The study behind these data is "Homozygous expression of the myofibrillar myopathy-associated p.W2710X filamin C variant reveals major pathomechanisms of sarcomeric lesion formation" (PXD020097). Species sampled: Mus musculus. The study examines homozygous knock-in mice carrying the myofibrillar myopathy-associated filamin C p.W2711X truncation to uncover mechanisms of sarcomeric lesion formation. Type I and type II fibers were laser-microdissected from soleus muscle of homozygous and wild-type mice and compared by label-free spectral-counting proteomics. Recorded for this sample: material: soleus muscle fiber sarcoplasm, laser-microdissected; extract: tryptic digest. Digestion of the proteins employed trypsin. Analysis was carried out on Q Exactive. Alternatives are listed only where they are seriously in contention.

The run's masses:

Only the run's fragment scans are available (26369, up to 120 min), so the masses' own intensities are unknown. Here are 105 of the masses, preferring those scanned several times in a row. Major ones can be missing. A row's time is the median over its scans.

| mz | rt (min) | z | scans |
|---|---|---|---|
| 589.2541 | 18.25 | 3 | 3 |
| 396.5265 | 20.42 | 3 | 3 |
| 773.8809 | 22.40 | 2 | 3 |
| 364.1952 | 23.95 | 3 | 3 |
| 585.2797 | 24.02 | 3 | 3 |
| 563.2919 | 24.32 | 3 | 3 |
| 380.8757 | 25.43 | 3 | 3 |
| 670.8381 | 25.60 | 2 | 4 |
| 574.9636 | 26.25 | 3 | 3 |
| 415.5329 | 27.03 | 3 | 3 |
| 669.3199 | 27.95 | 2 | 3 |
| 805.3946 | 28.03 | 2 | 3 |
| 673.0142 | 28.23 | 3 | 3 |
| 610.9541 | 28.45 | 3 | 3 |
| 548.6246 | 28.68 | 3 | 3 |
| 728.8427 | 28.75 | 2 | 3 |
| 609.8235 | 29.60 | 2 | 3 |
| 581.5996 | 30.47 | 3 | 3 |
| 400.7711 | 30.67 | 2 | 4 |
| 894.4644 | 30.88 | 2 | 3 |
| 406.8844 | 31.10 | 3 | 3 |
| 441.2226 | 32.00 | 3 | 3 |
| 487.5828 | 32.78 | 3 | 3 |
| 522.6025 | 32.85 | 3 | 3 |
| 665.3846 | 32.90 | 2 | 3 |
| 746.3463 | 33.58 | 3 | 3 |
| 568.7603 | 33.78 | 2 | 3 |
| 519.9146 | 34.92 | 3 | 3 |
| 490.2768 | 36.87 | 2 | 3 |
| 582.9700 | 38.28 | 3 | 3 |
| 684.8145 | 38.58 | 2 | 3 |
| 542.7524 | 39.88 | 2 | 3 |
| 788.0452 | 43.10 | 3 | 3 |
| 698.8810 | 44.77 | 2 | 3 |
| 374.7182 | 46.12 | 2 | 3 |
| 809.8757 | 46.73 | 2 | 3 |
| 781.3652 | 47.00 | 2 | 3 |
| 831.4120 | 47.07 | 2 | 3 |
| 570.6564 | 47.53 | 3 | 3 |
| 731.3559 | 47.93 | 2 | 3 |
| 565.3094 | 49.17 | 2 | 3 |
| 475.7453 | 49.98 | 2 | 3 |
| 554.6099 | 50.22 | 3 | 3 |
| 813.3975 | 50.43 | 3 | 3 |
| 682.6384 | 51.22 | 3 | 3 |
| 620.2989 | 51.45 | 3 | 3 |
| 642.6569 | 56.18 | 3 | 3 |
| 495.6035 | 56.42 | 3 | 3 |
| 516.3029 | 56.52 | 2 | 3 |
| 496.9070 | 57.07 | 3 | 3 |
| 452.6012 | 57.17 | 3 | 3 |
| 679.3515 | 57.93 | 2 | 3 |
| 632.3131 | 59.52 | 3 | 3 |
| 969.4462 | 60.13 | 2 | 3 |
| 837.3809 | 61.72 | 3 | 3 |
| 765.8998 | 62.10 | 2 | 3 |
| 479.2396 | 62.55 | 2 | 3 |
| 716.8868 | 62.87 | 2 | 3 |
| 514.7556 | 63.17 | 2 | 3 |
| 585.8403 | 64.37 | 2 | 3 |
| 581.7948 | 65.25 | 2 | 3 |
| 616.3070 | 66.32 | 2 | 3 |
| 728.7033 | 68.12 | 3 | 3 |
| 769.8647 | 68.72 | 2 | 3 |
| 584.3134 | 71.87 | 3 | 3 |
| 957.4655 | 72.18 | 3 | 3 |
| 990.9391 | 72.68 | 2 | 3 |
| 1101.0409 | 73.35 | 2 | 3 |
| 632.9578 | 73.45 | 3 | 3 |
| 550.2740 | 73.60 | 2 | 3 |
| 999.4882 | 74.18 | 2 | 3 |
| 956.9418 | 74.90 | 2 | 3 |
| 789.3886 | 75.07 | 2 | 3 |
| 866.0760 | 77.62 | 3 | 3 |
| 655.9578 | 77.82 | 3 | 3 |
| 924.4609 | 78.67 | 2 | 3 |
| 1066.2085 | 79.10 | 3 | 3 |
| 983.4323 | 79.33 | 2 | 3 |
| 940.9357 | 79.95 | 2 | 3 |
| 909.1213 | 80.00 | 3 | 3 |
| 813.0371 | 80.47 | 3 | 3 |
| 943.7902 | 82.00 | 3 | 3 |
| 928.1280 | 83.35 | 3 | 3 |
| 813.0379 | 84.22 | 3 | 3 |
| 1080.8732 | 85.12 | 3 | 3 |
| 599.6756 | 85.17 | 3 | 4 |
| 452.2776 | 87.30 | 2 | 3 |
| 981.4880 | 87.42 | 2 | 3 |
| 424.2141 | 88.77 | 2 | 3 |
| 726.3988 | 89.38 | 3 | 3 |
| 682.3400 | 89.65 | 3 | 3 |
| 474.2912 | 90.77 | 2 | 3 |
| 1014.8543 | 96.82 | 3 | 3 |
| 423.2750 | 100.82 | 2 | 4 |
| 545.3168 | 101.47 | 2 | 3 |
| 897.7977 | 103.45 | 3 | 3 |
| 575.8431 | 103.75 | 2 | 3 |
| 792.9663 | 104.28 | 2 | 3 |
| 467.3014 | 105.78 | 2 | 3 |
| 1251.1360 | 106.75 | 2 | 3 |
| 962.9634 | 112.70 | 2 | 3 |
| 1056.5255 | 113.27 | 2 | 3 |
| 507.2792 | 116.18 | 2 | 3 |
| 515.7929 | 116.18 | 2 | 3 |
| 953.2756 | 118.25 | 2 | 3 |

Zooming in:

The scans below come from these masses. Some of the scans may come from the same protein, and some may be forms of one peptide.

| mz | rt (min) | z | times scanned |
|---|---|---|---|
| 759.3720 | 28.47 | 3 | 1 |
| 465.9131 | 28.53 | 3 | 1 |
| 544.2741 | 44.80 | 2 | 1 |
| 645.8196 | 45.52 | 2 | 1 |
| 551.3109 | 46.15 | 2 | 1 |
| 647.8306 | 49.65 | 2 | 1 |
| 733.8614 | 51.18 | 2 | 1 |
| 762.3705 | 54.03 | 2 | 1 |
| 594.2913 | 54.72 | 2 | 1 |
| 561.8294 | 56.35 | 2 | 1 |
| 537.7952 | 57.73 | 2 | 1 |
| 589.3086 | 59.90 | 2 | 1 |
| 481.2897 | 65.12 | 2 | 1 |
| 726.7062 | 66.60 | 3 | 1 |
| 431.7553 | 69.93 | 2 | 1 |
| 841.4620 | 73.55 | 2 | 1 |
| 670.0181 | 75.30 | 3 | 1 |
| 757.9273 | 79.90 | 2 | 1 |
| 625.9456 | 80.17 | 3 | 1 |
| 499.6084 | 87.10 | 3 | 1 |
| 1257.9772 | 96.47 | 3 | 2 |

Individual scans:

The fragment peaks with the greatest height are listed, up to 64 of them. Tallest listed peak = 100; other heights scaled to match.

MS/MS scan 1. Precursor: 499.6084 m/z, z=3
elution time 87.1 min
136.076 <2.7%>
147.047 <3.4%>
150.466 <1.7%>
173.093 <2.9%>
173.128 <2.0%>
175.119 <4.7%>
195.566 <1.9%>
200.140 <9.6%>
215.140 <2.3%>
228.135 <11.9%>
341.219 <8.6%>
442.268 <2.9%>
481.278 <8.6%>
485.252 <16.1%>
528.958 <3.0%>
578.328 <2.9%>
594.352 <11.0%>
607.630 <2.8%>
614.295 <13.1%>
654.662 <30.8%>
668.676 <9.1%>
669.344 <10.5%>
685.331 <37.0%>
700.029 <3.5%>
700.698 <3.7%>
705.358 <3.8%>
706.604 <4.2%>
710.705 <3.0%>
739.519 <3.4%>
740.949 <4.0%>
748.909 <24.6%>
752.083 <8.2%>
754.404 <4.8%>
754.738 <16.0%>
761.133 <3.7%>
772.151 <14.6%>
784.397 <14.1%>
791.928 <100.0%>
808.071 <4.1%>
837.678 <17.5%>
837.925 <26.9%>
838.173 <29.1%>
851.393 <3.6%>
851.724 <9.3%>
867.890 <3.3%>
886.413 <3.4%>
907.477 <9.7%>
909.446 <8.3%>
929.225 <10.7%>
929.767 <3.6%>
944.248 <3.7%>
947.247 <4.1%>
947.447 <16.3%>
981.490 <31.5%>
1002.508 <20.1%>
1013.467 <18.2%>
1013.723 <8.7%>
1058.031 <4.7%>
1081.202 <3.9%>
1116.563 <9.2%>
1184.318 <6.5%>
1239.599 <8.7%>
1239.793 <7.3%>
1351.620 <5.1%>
ID: [Carbamidomethyl]-VALTGLTVAEYFR [70%]
Ion assignments: 136.08 immonium Y, 175.12 y1, 200.14 a2, 228.14 b2, 341.22 b3, 442.27 b4, 481.28 b5-18, 485.25 y3, 614.30 y4, 685.33 y5, 748.91 precursor(2+), 784.40 y6

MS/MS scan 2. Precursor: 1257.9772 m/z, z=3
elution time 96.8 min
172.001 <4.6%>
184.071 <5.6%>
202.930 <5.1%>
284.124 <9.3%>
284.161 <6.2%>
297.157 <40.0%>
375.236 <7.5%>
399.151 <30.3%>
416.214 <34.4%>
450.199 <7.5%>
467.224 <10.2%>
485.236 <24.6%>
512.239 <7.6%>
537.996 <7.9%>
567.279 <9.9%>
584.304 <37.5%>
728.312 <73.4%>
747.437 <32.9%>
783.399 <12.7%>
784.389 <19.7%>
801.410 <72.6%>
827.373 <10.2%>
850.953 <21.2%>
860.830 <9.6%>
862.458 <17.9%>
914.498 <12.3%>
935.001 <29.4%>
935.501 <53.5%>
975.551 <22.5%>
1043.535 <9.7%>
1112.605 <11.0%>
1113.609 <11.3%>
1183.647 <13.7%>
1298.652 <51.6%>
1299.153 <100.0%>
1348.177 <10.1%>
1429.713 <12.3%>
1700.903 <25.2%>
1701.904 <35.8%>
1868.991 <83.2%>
ID: [Carbamidomethyl]-GSITSVQAIYVPADDLTDPAPATTFAHLDATTVLSR [35%]
Ion assignments: 184.07 b2-18, 284.12 internal PAD, 297.16 b3-18, 375.24 y3, 399.15 internal PADD, 416.21 b4, 485.24 b5-18, 512.24 internal PADDL, 584.30 b6-18, 747.44 y7, 783.40 b8-18, 784.39 b8-17, 801.41 b8, 850.95 y16(2+), 862.46 y8, 914.50 b9, 935.00 y18(2+), 935.50 y18(2+)+i, 975.55 y9, 1112.61 y10, 1113.61 y10+i, 1183.65 y11, 1298.65 y25(2+), 1299.15 y25(2+)+i, 1348.18 y26(2+), 1429.71 y27(2+), 1700.90 y16, 1701.90 y16+i, 1868.99 y18

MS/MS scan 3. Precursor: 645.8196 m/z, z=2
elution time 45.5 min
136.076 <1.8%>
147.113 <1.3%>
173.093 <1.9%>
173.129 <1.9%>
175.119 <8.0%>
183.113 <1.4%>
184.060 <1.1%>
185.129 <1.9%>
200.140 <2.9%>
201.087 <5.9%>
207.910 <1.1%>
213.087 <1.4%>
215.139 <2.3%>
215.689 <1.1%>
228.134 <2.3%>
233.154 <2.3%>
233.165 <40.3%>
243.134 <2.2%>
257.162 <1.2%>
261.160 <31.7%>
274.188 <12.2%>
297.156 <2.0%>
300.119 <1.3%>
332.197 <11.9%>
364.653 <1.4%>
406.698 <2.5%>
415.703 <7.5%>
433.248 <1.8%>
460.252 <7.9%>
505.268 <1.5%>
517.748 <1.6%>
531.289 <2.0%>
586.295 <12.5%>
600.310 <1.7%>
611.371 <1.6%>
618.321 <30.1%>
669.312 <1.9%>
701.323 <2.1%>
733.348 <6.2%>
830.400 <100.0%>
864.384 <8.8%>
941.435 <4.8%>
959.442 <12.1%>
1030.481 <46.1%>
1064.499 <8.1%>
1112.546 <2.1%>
ID: FLAEPDSAGEVR [99%]
Ion assignments: 173.09 internal AE-28, 175.12 y1, 185.13 internal LA, 201.09 internal AE, 213.09 internal PD, 233.17 a2, 257.16 y2-17, 261.16 b2, 274.19 y2, 300.12 internal PDS, 332.20 b3, 406.70 y8-18(2+), 415.70 y8(2+), 460.25 y4, 531.29 y5, 600.31 y6-18, 618.32 y6, 733.35 y7, 830.40 y8, 941.44 y9-18, 959.44 y9, 1030.48 y10

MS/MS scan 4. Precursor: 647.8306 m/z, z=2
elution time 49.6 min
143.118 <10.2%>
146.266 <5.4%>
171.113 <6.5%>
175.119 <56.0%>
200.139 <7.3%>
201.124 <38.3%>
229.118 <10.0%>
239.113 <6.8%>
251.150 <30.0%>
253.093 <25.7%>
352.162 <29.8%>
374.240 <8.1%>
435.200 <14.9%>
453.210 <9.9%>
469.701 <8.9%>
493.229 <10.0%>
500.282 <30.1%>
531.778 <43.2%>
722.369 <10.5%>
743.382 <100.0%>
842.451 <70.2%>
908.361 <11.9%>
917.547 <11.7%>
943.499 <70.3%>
ID: VDHTVGWPLDR [99%]
Ion assignments: 175.12 y1, 201.12 internal TV, 229.12 internal LD, 239.11 internal HT, 253.09 internal DH, 352.16 b3, 435.20 b4-18, 453.21 b4, 500.28 y4, 531.78 y9-18(2+), 743.38 y6, 842.45 y7, 943.50 y8

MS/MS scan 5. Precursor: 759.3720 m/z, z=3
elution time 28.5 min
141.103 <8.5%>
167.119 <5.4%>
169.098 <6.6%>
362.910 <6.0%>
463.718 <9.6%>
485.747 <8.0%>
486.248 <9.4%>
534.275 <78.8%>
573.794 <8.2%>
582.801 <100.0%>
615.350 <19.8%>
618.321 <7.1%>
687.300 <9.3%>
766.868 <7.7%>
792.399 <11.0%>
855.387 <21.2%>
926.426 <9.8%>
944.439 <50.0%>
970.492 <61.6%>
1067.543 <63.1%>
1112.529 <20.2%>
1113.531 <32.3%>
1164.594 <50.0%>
ID: [Carbamidomethyl]-KEENEVSAPAPPPEEPNKEK [35%]
Ion assignments: 141.10 internal AP-28, 169.10 internal AP, 463.72 b8-18(2+), 485.75 y8(2+), 486.25 y8(2+)+i, 534.28 y9(2+), 573.79 y10-18(2+), 582.80 y10(2+), 615.35 y5, 618.32 y11(2+), 687.30 b5, 766.87 b14(2+), 855.39 b7-18, 926.43 b8-18, 944.44 b8, 970.49 y8, 1067.54 y9, 1112.53 b10, 1164.59 y10

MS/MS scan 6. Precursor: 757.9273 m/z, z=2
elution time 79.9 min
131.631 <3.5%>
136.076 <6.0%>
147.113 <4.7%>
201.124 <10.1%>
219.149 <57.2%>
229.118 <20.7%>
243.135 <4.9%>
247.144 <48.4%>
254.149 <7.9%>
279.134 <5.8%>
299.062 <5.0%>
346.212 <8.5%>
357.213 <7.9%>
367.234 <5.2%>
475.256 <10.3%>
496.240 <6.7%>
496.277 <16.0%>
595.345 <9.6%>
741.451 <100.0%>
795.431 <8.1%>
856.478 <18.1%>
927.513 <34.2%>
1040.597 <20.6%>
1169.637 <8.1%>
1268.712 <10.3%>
ID: FVVELADPK[Formyl]LEVK [90%]
Ion assignments: 147.11 y1, 201.12 internal VE-28, 219.15 a2, 229.12 internal VE, 243.14 internal EL, 247.14 b2, 254.15 internal PK[Formyl], 346.21 b3, 357.21 y3-18, 367.23 internal PK[Formyl]L, 475.26 b4, 496.28 internal PK[Formyl]LE, 595.35 internal PK[Formyl]LEV, 741.45 y6, 856.48 y7, 927.51 y8, 1040.60 y9, 1169.64 y10, 1268.71 y11

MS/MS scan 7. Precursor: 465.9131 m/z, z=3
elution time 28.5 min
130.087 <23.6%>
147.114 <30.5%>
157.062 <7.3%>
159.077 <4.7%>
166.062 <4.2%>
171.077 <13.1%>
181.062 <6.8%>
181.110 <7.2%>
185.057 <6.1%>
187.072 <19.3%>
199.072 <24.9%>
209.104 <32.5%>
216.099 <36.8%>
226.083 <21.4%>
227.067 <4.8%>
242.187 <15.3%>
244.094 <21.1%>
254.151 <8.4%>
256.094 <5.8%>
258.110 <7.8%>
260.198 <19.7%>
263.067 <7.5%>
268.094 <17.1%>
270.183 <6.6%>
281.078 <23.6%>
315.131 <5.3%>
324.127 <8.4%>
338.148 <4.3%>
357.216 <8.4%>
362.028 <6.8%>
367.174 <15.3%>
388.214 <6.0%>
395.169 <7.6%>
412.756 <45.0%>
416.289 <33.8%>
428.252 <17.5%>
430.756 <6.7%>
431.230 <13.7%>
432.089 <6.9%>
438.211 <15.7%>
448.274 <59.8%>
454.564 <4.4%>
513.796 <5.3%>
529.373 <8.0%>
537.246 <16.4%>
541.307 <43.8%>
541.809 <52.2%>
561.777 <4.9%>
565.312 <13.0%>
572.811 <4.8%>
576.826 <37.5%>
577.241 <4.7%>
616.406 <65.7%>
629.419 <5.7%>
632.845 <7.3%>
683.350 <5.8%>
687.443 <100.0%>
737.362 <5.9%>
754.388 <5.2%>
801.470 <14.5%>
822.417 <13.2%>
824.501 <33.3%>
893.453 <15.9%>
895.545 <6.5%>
ID: NEAGEAHASIK[Formyl]IK [90%]
Ion assignments: 130.09 y1-17, 147.11 y1, 159.08 internal AS, 181.11 internal AH-28, 187.07 internal GE, 209.10 internal AH, 216.10 a2, 226.08 b2-18, 227.07 b2-17, 242.19 y2-18, 244.09 b2, 258.11 internal EAG, 260.20 y2, 270.18 internal IK[Formyl], 315.13 b3, 338.15 internal EAH, 357.22 internal SIK[Formyl], 367.17 internal AHAS, 395.17 internal GEAH, 412.76 y7(2+), 416.29 y3, 428.25 internal ASIK[Formyl], 448.27 y8(2+), 529.37 y4, 541.31 y10(2+), 541.81 y10(2+)+i, 576.83 y11(2+), 616.41 y5, 687.44 y6, 824.50 y7, 895.55 y8

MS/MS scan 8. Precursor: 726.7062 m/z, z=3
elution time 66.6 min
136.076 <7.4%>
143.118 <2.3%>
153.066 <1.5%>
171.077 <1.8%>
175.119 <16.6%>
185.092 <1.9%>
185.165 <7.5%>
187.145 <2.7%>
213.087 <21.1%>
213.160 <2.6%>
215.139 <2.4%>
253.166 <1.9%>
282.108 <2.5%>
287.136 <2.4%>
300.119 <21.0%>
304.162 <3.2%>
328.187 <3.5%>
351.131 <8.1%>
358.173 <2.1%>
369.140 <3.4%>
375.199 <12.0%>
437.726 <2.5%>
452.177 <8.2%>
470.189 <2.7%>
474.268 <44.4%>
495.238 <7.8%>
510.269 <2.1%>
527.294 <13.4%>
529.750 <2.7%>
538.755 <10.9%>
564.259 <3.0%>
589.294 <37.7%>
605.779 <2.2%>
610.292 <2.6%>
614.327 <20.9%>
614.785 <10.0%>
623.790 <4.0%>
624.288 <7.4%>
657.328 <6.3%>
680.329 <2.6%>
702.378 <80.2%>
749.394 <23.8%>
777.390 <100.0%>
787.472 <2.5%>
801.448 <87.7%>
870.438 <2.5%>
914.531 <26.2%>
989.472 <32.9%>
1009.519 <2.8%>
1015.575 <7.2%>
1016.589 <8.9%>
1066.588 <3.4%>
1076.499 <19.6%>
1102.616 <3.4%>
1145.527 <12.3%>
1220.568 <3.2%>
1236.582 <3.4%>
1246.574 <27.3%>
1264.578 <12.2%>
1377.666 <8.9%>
ID: [Carbamidomethyl]-IRAESYPDSSTLVIDVAER [45%]; else IRAE[Carbamidomethyl]SYPDSSTLVIDVAER [20%]
Ion assignments for the leading candidate: 136.08 immonium Y, 143.12 a1, 175.12 y1, 185.09 internal PD-28, 185.17 internal LV-28, 187.15 internal TL-28, 213.09 internal PD, 213.16 internal LV, 215.14 internal TL, 282.11 internal PDS-18, 287.14 y2-17, 300.12 internal PDS, 304.16 y2, 328.19 internal VID, 358.17 y3-17, 375.20 y3, 437.73 b7(2+), 474.27 y4, 495.24 b8(2+), 510.27 b4-17, 527.29 b4, 529.75 b9-18(2+), 538.76 b9(2+), 589.29 y5, 614.33 b5, 623.79 b11-18(2+), 680.33 b12-18(2+), 702.38 y6, 749.39 a6, 777.39 b6, 801.45 y7, 914.53 y8, 989.47 b8, 1015.58 y9, 1076.50 b9, 1102.62 y10, 1145.53 b10-18, 1236.58 a11, 1246.57 b11-18, 1264.58 b11, 1377.67 b12

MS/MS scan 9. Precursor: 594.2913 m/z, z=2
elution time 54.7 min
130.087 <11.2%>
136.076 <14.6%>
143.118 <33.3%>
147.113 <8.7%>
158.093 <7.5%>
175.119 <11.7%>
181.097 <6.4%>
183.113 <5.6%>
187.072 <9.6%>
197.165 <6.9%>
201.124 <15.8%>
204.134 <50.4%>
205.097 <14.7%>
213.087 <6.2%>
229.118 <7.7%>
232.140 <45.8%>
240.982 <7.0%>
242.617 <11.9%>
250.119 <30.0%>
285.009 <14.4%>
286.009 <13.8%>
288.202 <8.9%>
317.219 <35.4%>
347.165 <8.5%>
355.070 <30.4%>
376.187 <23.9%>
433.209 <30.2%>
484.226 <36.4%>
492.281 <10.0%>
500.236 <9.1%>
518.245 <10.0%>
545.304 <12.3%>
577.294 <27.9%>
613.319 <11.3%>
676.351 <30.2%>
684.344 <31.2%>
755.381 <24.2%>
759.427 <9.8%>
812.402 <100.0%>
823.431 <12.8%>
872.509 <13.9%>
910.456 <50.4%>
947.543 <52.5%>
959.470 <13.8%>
ID: [Formyl]-SLFGATVHDGR [85%]
Ion assignments: 158.09 y1-17, 175.12 y1, 201.12 a2, 229.12 b2, 232.14 y2, 347.17 y3, 376.19 b3, 433.21 b4, 484.23 y4, 684.34 y6, 755.38 y7, 812.40 y8, 959.47 y9

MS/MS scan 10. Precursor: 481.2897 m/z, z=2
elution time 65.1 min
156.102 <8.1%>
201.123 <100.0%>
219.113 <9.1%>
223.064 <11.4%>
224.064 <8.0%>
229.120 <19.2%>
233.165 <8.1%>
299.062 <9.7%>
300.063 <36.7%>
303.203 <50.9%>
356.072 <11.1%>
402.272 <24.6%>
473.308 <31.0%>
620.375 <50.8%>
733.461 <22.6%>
ID: DIIFAVK[Formyl]K [80%]; else DIIFAVKK[Formyl] [10%]
Ion assignments for the leading candidate: 201.12 a2, 219.11 internal FA, 229.12 b2, 303.20 y2, 402.27 y3, 473.31 y4, 620.38 y5, 733.46 y6

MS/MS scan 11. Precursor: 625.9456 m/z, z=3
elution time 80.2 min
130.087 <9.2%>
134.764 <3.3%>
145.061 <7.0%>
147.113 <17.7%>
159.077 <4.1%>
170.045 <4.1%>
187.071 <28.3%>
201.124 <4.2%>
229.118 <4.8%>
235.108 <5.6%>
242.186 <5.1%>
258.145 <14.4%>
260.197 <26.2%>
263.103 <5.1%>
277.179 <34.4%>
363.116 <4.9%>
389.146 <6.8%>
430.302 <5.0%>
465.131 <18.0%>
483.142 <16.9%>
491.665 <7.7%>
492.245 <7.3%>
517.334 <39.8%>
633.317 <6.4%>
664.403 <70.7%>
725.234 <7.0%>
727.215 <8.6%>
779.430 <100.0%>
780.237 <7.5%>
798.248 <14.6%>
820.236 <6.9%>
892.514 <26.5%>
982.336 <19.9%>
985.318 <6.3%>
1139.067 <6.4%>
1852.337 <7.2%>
ID: SGEGQEDAGELDFSGLLK with an aluminium ion in place of three protons (+23.958 Da); the site is not settled [90%]
Ion assignments: 130.09 y1-17, 145.06 b2, 147.11 y1, 159.08 internal DA-28, 187.07 internal DA, 201.12 internal LD-28, 229.12 internal LD, 235.11 internal FS, 242.19 y2-18, 258.15 internal SGL, 260.20 y2, 263.10 internal DF, 430.30 y4, 465.13 b5-18, 483.14 b5, 517.33 y5, 664.40 y6, 727.22 b7, 779.43 y7, 780.24 b8-18, 798.25 b8, 892.51 y8

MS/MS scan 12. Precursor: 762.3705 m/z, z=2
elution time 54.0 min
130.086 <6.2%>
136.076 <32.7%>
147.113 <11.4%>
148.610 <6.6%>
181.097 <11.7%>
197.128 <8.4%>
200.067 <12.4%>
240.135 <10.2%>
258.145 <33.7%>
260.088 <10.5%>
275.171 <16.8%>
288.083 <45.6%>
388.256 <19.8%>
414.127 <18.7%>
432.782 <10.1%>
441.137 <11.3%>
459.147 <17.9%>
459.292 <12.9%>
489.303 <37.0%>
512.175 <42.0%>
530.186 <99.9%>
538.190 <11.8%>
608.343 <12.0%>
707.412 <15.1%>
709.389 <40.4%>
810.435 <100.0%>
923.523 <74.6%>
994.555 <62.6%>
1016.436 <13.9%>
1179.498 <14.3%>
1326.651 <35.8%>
ID: [Carbamidomethyl]-DDGNAAITGYTIQK [55%]; else DD[Carbamidomethyl]GNAAITGYTIQK [10%]; else D[Carbamidomethyl]DGNAAITGYTIQK [10%]
Ion assignments for the leading candidate: 130.09 y1-17, 136.08 immonium Y, 147.11 y1, 258.15 y2-17, 260.09 a2, 275.17 y2, 288.08 b2, 388.26 y3, 441.14 b4-18, 459.15 b4, 489.30 y4, 512.18 b5-18, 530.19 b5, 709.39 y6, 810.44 y7, 923.52 y8, 994.56 y9

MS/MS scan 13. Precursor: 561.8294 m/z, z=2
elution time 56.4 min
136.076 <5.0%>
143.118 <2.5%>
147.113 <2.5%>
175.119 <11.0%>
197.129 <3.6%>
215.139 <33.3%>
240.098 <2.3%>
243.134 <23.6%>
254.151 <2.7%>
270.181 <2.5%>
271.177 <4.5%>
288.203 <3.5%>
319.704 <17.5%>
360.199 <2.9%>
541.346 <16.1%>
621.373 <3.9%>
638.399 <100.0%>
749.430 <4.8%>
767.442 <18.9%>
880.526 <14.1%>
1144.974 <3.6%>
ID: EIIEPPK[Formyl]IR [90%]
Ion assignments: 175.12 y1, 215.14 a2, 243.13 b2, 254.15 internal PK[Formyl], 270.18 internal K[Formyl]I, 271.18 y4(2+), 288.20 y2, 319.70 y5(2+), 541.35 y4, 621.37 y5-17, 638.40 y5, 749.43 y6-18, 767.44 y6, 880.53 y7

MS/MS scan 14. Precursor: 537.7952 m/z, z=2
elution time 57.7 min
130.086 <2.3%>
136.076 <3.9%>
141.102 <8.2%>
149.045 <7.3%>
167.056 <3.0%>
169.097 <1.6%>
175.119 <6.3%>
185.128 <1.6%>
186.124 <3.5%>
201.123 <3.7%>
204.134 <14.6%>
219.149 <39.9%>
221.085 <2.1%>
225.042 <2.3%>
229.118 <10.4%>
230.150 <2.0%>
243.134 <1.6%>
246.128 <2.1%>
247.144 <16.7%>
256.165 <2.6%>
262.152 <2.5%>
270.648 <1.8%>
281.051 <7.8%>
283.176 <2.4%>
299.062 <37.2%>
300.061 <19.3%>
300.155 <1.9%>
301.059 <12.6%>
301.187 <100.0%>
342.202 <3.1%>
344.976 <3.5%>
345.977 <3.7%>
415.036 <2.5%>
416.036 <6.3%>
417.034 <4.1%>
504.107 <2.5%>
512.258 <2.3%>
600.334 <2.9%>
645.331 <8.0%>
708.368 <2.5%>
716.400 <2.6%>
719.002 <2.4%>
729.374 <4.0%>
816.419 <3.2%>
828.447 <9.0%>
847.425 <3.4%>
ID: none found

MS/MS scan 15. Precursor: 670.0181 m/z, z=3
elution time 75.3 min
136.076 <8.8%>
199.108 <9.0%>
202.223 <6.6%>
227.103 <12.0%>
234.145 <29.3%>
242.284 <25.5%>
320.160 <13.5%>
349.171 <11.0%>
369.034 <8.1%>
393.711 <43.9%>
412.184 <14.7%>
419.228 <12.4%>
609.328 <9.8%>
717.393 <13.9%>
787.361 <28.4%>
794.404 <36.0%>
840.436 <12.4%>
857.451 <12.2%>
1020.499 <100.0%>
ID: YRVLNASAIPEGQFIDSK [90%]
Ion assignments: 136.08 immonium Y, 199.11 internal PE-28, 227.10 internal PE, 234.15 y2, 349.17 y3, 412.18 internal PEGQ, 609.33 y5, 794.40 y7, 1020.50 y9

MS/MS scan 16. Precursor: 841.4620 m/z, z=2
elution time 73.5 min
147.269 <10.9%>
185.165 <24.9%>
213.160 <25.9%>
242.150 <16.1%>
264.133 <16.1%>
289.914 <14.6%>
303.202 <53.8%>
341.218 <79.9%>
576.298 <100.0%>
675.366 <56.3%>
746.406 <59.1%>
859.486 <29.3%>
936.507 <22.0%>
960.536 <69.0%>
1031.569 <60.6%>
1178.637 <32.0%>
ID: VIQYFATIAATGDLAK [99%]
Ion assignments: 185.17 a2, 213.16 b2, 242.15 internal IQ, 341.22 b3, 675.37 y7, 746.41 y8, 859.49 y9, 936.51 b8, 960.54 y10, 1031.57 y11, 1178.64 y12

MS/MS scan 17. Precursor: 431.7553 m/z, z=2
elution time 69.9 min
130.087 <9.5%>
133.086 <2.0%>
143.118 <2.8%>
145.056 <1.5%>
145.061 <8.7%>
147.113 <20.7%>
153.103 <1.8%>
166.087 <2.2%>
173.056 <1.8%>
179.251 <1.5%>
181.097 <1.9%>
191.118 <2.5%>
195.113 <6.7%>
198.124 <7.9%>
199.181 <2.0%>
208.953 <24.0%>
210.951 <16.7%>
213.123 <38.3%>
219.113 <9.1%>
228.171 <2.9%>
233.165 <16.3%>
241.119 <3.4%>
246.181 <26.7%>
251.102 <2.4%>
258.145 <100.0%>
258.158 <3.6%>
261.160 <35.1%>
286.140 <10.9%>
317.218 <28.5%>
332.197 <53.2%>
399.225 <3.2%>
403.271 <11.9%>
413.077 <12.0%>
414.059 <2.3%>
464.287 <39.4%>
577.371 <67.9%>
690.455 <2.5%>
ID: [Carbamidomethyl]-DIIFAVK [85%]
Ion assignments: 130.09 y1-17, 145.06 a1, 147.11 y1, 173.06 b1, 191.12 internal FA-28, 219.11 internal FA, 228.17 y2-18, 233.17 internal IF-28, 246.18 y2, 258.15 a2, 261.16 internal IF, 286.14 b2, 317.22 y3, 332.20 internal IFA, 399.23 b3, 464.29 y4, 577.37 y5, 690.46 y6

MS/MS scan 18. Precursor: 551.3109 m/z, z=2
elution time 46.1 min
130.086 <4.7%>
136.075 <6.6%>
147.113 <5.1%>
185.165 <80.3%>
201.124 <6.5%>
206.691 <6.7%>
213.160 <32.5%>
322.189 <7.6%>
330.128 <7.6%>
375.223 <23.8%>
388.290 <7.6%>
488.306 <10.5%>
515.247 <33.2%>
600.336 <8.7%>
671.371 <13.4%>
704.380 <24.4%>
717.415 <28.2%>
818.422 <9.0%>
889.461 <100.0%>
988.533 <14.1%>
ID: IVANTDLIDK [99%]
Ion assignments: 130.09 y1-17, 147.11 y1, 185.17 a2, 213.16 b2, 375.22 y3, 488.31 y4, 704.38 y6, 818.42 y7, 889.46 y8, 988.53 y9

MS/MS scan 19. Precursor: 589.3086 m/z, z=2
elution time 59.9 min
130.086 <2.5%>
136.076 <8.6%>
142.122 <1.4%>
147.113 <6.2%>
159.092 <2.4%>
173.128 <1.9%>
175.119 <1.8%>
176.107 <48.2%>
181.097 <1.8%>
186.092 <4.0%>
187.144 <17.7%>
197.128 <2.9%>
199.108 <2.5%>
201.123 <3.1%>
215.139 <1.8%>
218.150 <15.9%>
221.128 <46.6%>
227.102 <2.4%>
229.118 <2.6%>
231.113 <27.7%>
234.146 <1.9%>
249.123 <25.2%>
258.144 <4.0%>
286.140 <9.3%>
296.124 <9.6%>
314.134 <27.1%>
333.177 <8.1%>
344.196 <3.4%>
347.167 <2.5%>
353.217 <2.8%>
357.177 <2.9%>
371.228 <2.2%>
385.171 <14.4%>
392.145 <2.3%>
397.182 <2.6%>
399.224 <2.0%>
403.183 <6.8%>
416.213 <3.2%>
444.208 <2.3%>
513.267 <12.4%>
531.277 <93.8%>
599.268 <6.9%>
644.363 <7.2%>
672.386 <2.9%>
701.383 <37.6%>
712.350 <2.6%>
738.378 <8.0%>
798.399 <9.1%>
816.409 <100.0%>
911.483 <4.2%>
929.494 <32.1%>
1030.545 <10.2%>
ID: FTIN[Deamidated]GLPTDAK [99%]
Ion assignments: 130.09 y1-17, 147.11 y1, 181.10 internal PT-18, 187.14 internal TI-28, 197.13 internal TI-18, 199.11 internal PT, 201.12 y2-17, 215.14 internal TI, 218.15 y2, 221.13 a2, 229.12 internal IN[Deamidated], 231.11 b2-18, 249.12 b2, 286.14 internal IN[Deamidated]G, 296.12 internal PTD-18, 314.13 internal PTD, 333.18 y3, 344.20 b3-18, 385.17 internal PTDA, 399.22 internal IN[Deamidated]GL, 416.21 y4-18, 513.27 y5-18, 531.28 y5, 644.36 y6, 701.38 y7, 798.40 y8-18, 816.41 y8, 911.48 y9-18, 929.49 y9, 1030.55 y10

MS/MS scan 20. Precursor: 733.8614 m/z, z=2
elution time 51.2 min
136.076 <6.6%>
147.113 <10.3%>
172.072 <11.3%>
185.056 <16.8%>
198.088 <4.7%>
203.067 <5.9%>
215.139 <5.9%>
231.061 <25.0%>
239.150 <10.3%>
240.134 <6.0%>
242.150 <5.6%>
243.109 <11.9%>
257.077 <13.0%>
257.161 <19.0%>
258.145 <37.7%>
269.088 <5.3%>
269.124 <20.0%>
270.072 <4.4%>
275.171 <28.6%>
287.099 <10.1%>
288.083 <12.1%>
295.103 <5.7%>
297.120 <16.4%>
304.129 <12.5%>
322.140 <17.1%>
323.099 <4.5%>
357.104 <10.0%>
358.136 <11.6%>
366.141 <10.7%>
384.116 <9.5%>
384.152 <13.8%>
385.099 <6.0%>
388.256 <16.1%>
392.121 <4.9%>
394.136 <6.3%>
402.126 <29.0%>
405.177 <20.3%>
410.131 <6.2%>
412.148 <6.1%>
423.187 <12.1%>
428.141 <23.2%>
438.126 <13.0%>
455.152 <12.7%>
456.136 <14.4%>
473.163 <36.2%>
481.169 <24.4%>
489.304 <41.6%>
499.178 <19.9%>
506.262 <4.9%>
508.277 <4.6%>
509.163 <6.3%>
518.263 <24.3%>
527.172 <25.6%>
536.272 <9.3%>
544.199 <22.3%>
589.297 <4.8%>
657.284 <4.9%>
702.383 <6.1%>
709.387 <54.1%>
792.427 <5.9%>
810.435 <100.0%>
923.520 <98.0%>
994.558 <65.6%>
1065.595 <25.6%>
ID: DDGNAAITGYTIQK [99%]
Ion assignments: 136.08 immonium Y, 147.11 y1, 172.07 internal GN, 203.07 a2, 215.14 internal IT, 231.06 b2, 242.15 internal IQ, 243.11 internal GNA, 257.16 y2-18, 258.15 y2-17, 270.07 b3-18, 275.17 y2, 287.10 internal DGN, 288.08 b3, 304.13 internal TGY-18, 322.14 internal TGY, 358.14 internal DGNA, 384.12 b4-18, 385.10 b4-17, 388.26 y3, 402.13 b4, 423.19 internal TGYT, 455.15 b5-18, 456.14 b5-17, 473.16 b5, 489.30 y4, 506.26 internal YTIQ, 527.17 b6-17, 544.20 b6, 657.28 b7, 709.39 y6, 792.43 y7-18, 810.44 y7, 923.52 y8, 994.56 y9, 1065.60 y10

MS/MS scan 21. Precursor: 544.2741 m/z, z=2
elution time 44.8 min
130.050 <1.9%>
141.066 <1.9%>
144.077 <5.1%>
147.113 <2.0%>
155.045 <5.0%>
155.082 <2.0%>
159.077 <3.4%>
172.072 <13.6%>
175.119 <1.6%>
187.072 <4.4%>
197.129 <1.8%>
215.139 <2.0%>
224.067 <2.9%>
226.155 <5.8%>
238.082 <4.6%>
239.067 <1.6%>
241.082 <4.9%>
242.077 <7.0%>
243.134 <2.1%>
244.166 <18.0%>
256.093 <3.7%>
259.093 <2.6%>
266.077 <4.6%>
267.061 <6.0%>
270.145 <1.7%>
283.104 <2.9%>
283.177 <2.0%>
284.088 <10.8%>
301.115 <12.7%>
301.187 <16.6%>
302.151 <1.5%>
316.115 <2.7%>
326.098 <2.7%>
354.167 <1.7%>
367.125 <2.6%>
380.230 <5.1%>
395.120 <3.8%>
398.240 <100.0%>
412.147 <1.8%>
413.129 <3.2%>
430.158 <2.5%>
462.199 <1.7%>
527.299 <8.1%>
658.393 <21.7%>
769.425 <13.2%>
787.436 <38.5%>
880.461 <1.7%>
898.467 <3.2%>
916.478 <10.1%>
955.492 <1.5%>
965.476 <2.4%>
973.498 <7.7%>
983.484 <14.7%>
ID: NGEEIFPGPK [99%]
Ion assignments: 144.08 a2, 147.11 y1, 155.05 b2-17, 155.08 internal PG, 159.08 internal GE-28, 172.07 b2, 187.07 internal GE, 215.14 internal EI-28, 226.16 y2-18, 241.08 internal EE-18, 243.13 internal EI, 244.17 y2, 259.09 internal EE, 283.10 b3-18, 283.18 y3-18, 284.09 b3-17, 301.12 b3, 301.19 y3, 302.15 internal FPG, 316.12 internal GEE, 380.23 y4-18, 398.24 y4, 412.15 b4-18, 413.13 b4-17, 430.16 b4, 658.39 y6, 769.43 y7-18, 787.44 y7, 898.47 y8-18, 916.48 y8, 955.49 y9-18, 973.50 y9

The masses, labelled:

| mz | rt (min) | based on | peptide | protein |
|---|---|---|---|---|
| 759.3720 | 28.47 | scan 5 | [Carbamidomethyl]-KEENEVSAPAPPPEEPNKEK (only a guess) | Mybpc1, if the peptide is right |
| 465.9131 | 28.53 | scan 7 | NEAGEAHASIK[Formyl]IK | Mybpc1 |
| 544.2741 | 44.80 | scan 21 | NGEEIFPGPK | Mybpc1 |
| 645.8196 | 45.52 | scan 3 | FLAEPDSAGEVR | Klhl40 |
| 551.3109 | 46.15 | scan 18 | IVANTDLIDK | Mybpc1 |
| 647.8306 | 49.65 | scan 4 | VDHTVGWPLDR | Etfdh |
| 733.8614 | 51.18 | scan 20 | DDGNAAITGYTIQK | Mybpc1 |
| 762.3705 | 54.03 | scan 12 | [Carbamidomethyl]-DDGNAAITGYTIQK (uncertain) | Mybpc1, if the peptide is right |
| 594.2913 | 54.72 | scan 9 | [Formyl]-SLFGATVHDGR | Klhl40 |
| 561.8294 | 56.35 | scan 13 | EIIEPPK[Formyl]IR | Mybpc1 |
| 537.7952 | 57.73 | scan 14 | not assigned | - |
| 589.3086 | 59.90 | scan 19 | FTIN[Deamidated]GLPTDAK | Mybpc1 |
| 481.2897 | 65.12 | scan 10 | DIIFAVK[Formyl]K (site uncertain) | Pdhb |
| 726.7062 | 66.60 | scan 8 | [Carbamidomethyl]-IRAESYPDSSTLVIDVAER (only a guess) | Mybpc1, if the peptide is right |
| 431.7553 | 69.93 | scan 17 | [Carbamidomethyl]-DIIFAVK | Pdhb |
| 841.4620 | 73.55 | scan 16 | VIQYFATIAATGDLAK | Myh3 |
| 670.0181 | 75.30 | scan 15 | YRVLNASAIPEGQFIDSK | Myh3 |
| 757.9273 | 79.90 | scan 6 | FVVELADPK[Formyl]LEVK | Mybpc1 |
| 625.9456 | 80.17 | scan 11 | SGEGQEDAGELDFSGLLK + an aluminium ion in place of three protons (+23.958 Da) (site open) | Mybpc1 |
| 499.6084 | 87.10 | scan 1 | [Carbamidomethyl]-VALTGLTVAEYFR (uncertain) | Atp5f1b, if the peptide is right |
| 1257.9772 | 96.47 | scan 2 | [Carbamidomethyl]-GSITSVQAIYVPADDLTDPAPATTFAHLDATTVLSR (only a guess) | Atp5f1b, if the peptide is right |

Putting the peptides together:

- Scans 3 and 9: 2 peptides of Kelch-like protein 40 (Klhl40, Q9D783). These scans cover residues 62-73 and 501-511 of its 621 residues.
- Scans 6, 7, 11, 13, 18, 19, 20 and 21: 8 peptides of Myosin-binding protein C, slow-type (Mybpc1, Q6P6L5). These scans cover residues 179-196, 273-285, 378-387, 604-616, 766-775, 778-788, 815-823 and 940-953 of its 1124 residues. Scans 5, 8 and 12 may belong here too.
- Scans 10 and 17: 2 peptides of Pyruvate dehydrogenase E1 component subunit beta, mitochondrial (Pdhb, Q9D051). These scans cover residues 348-355 of its 359 residues.
- Scans 15 and 16: 2 peptides of Myosin-3 (Myh3, P13541). These scans cover residues 192-207 and 723-740 of its 1940 residues.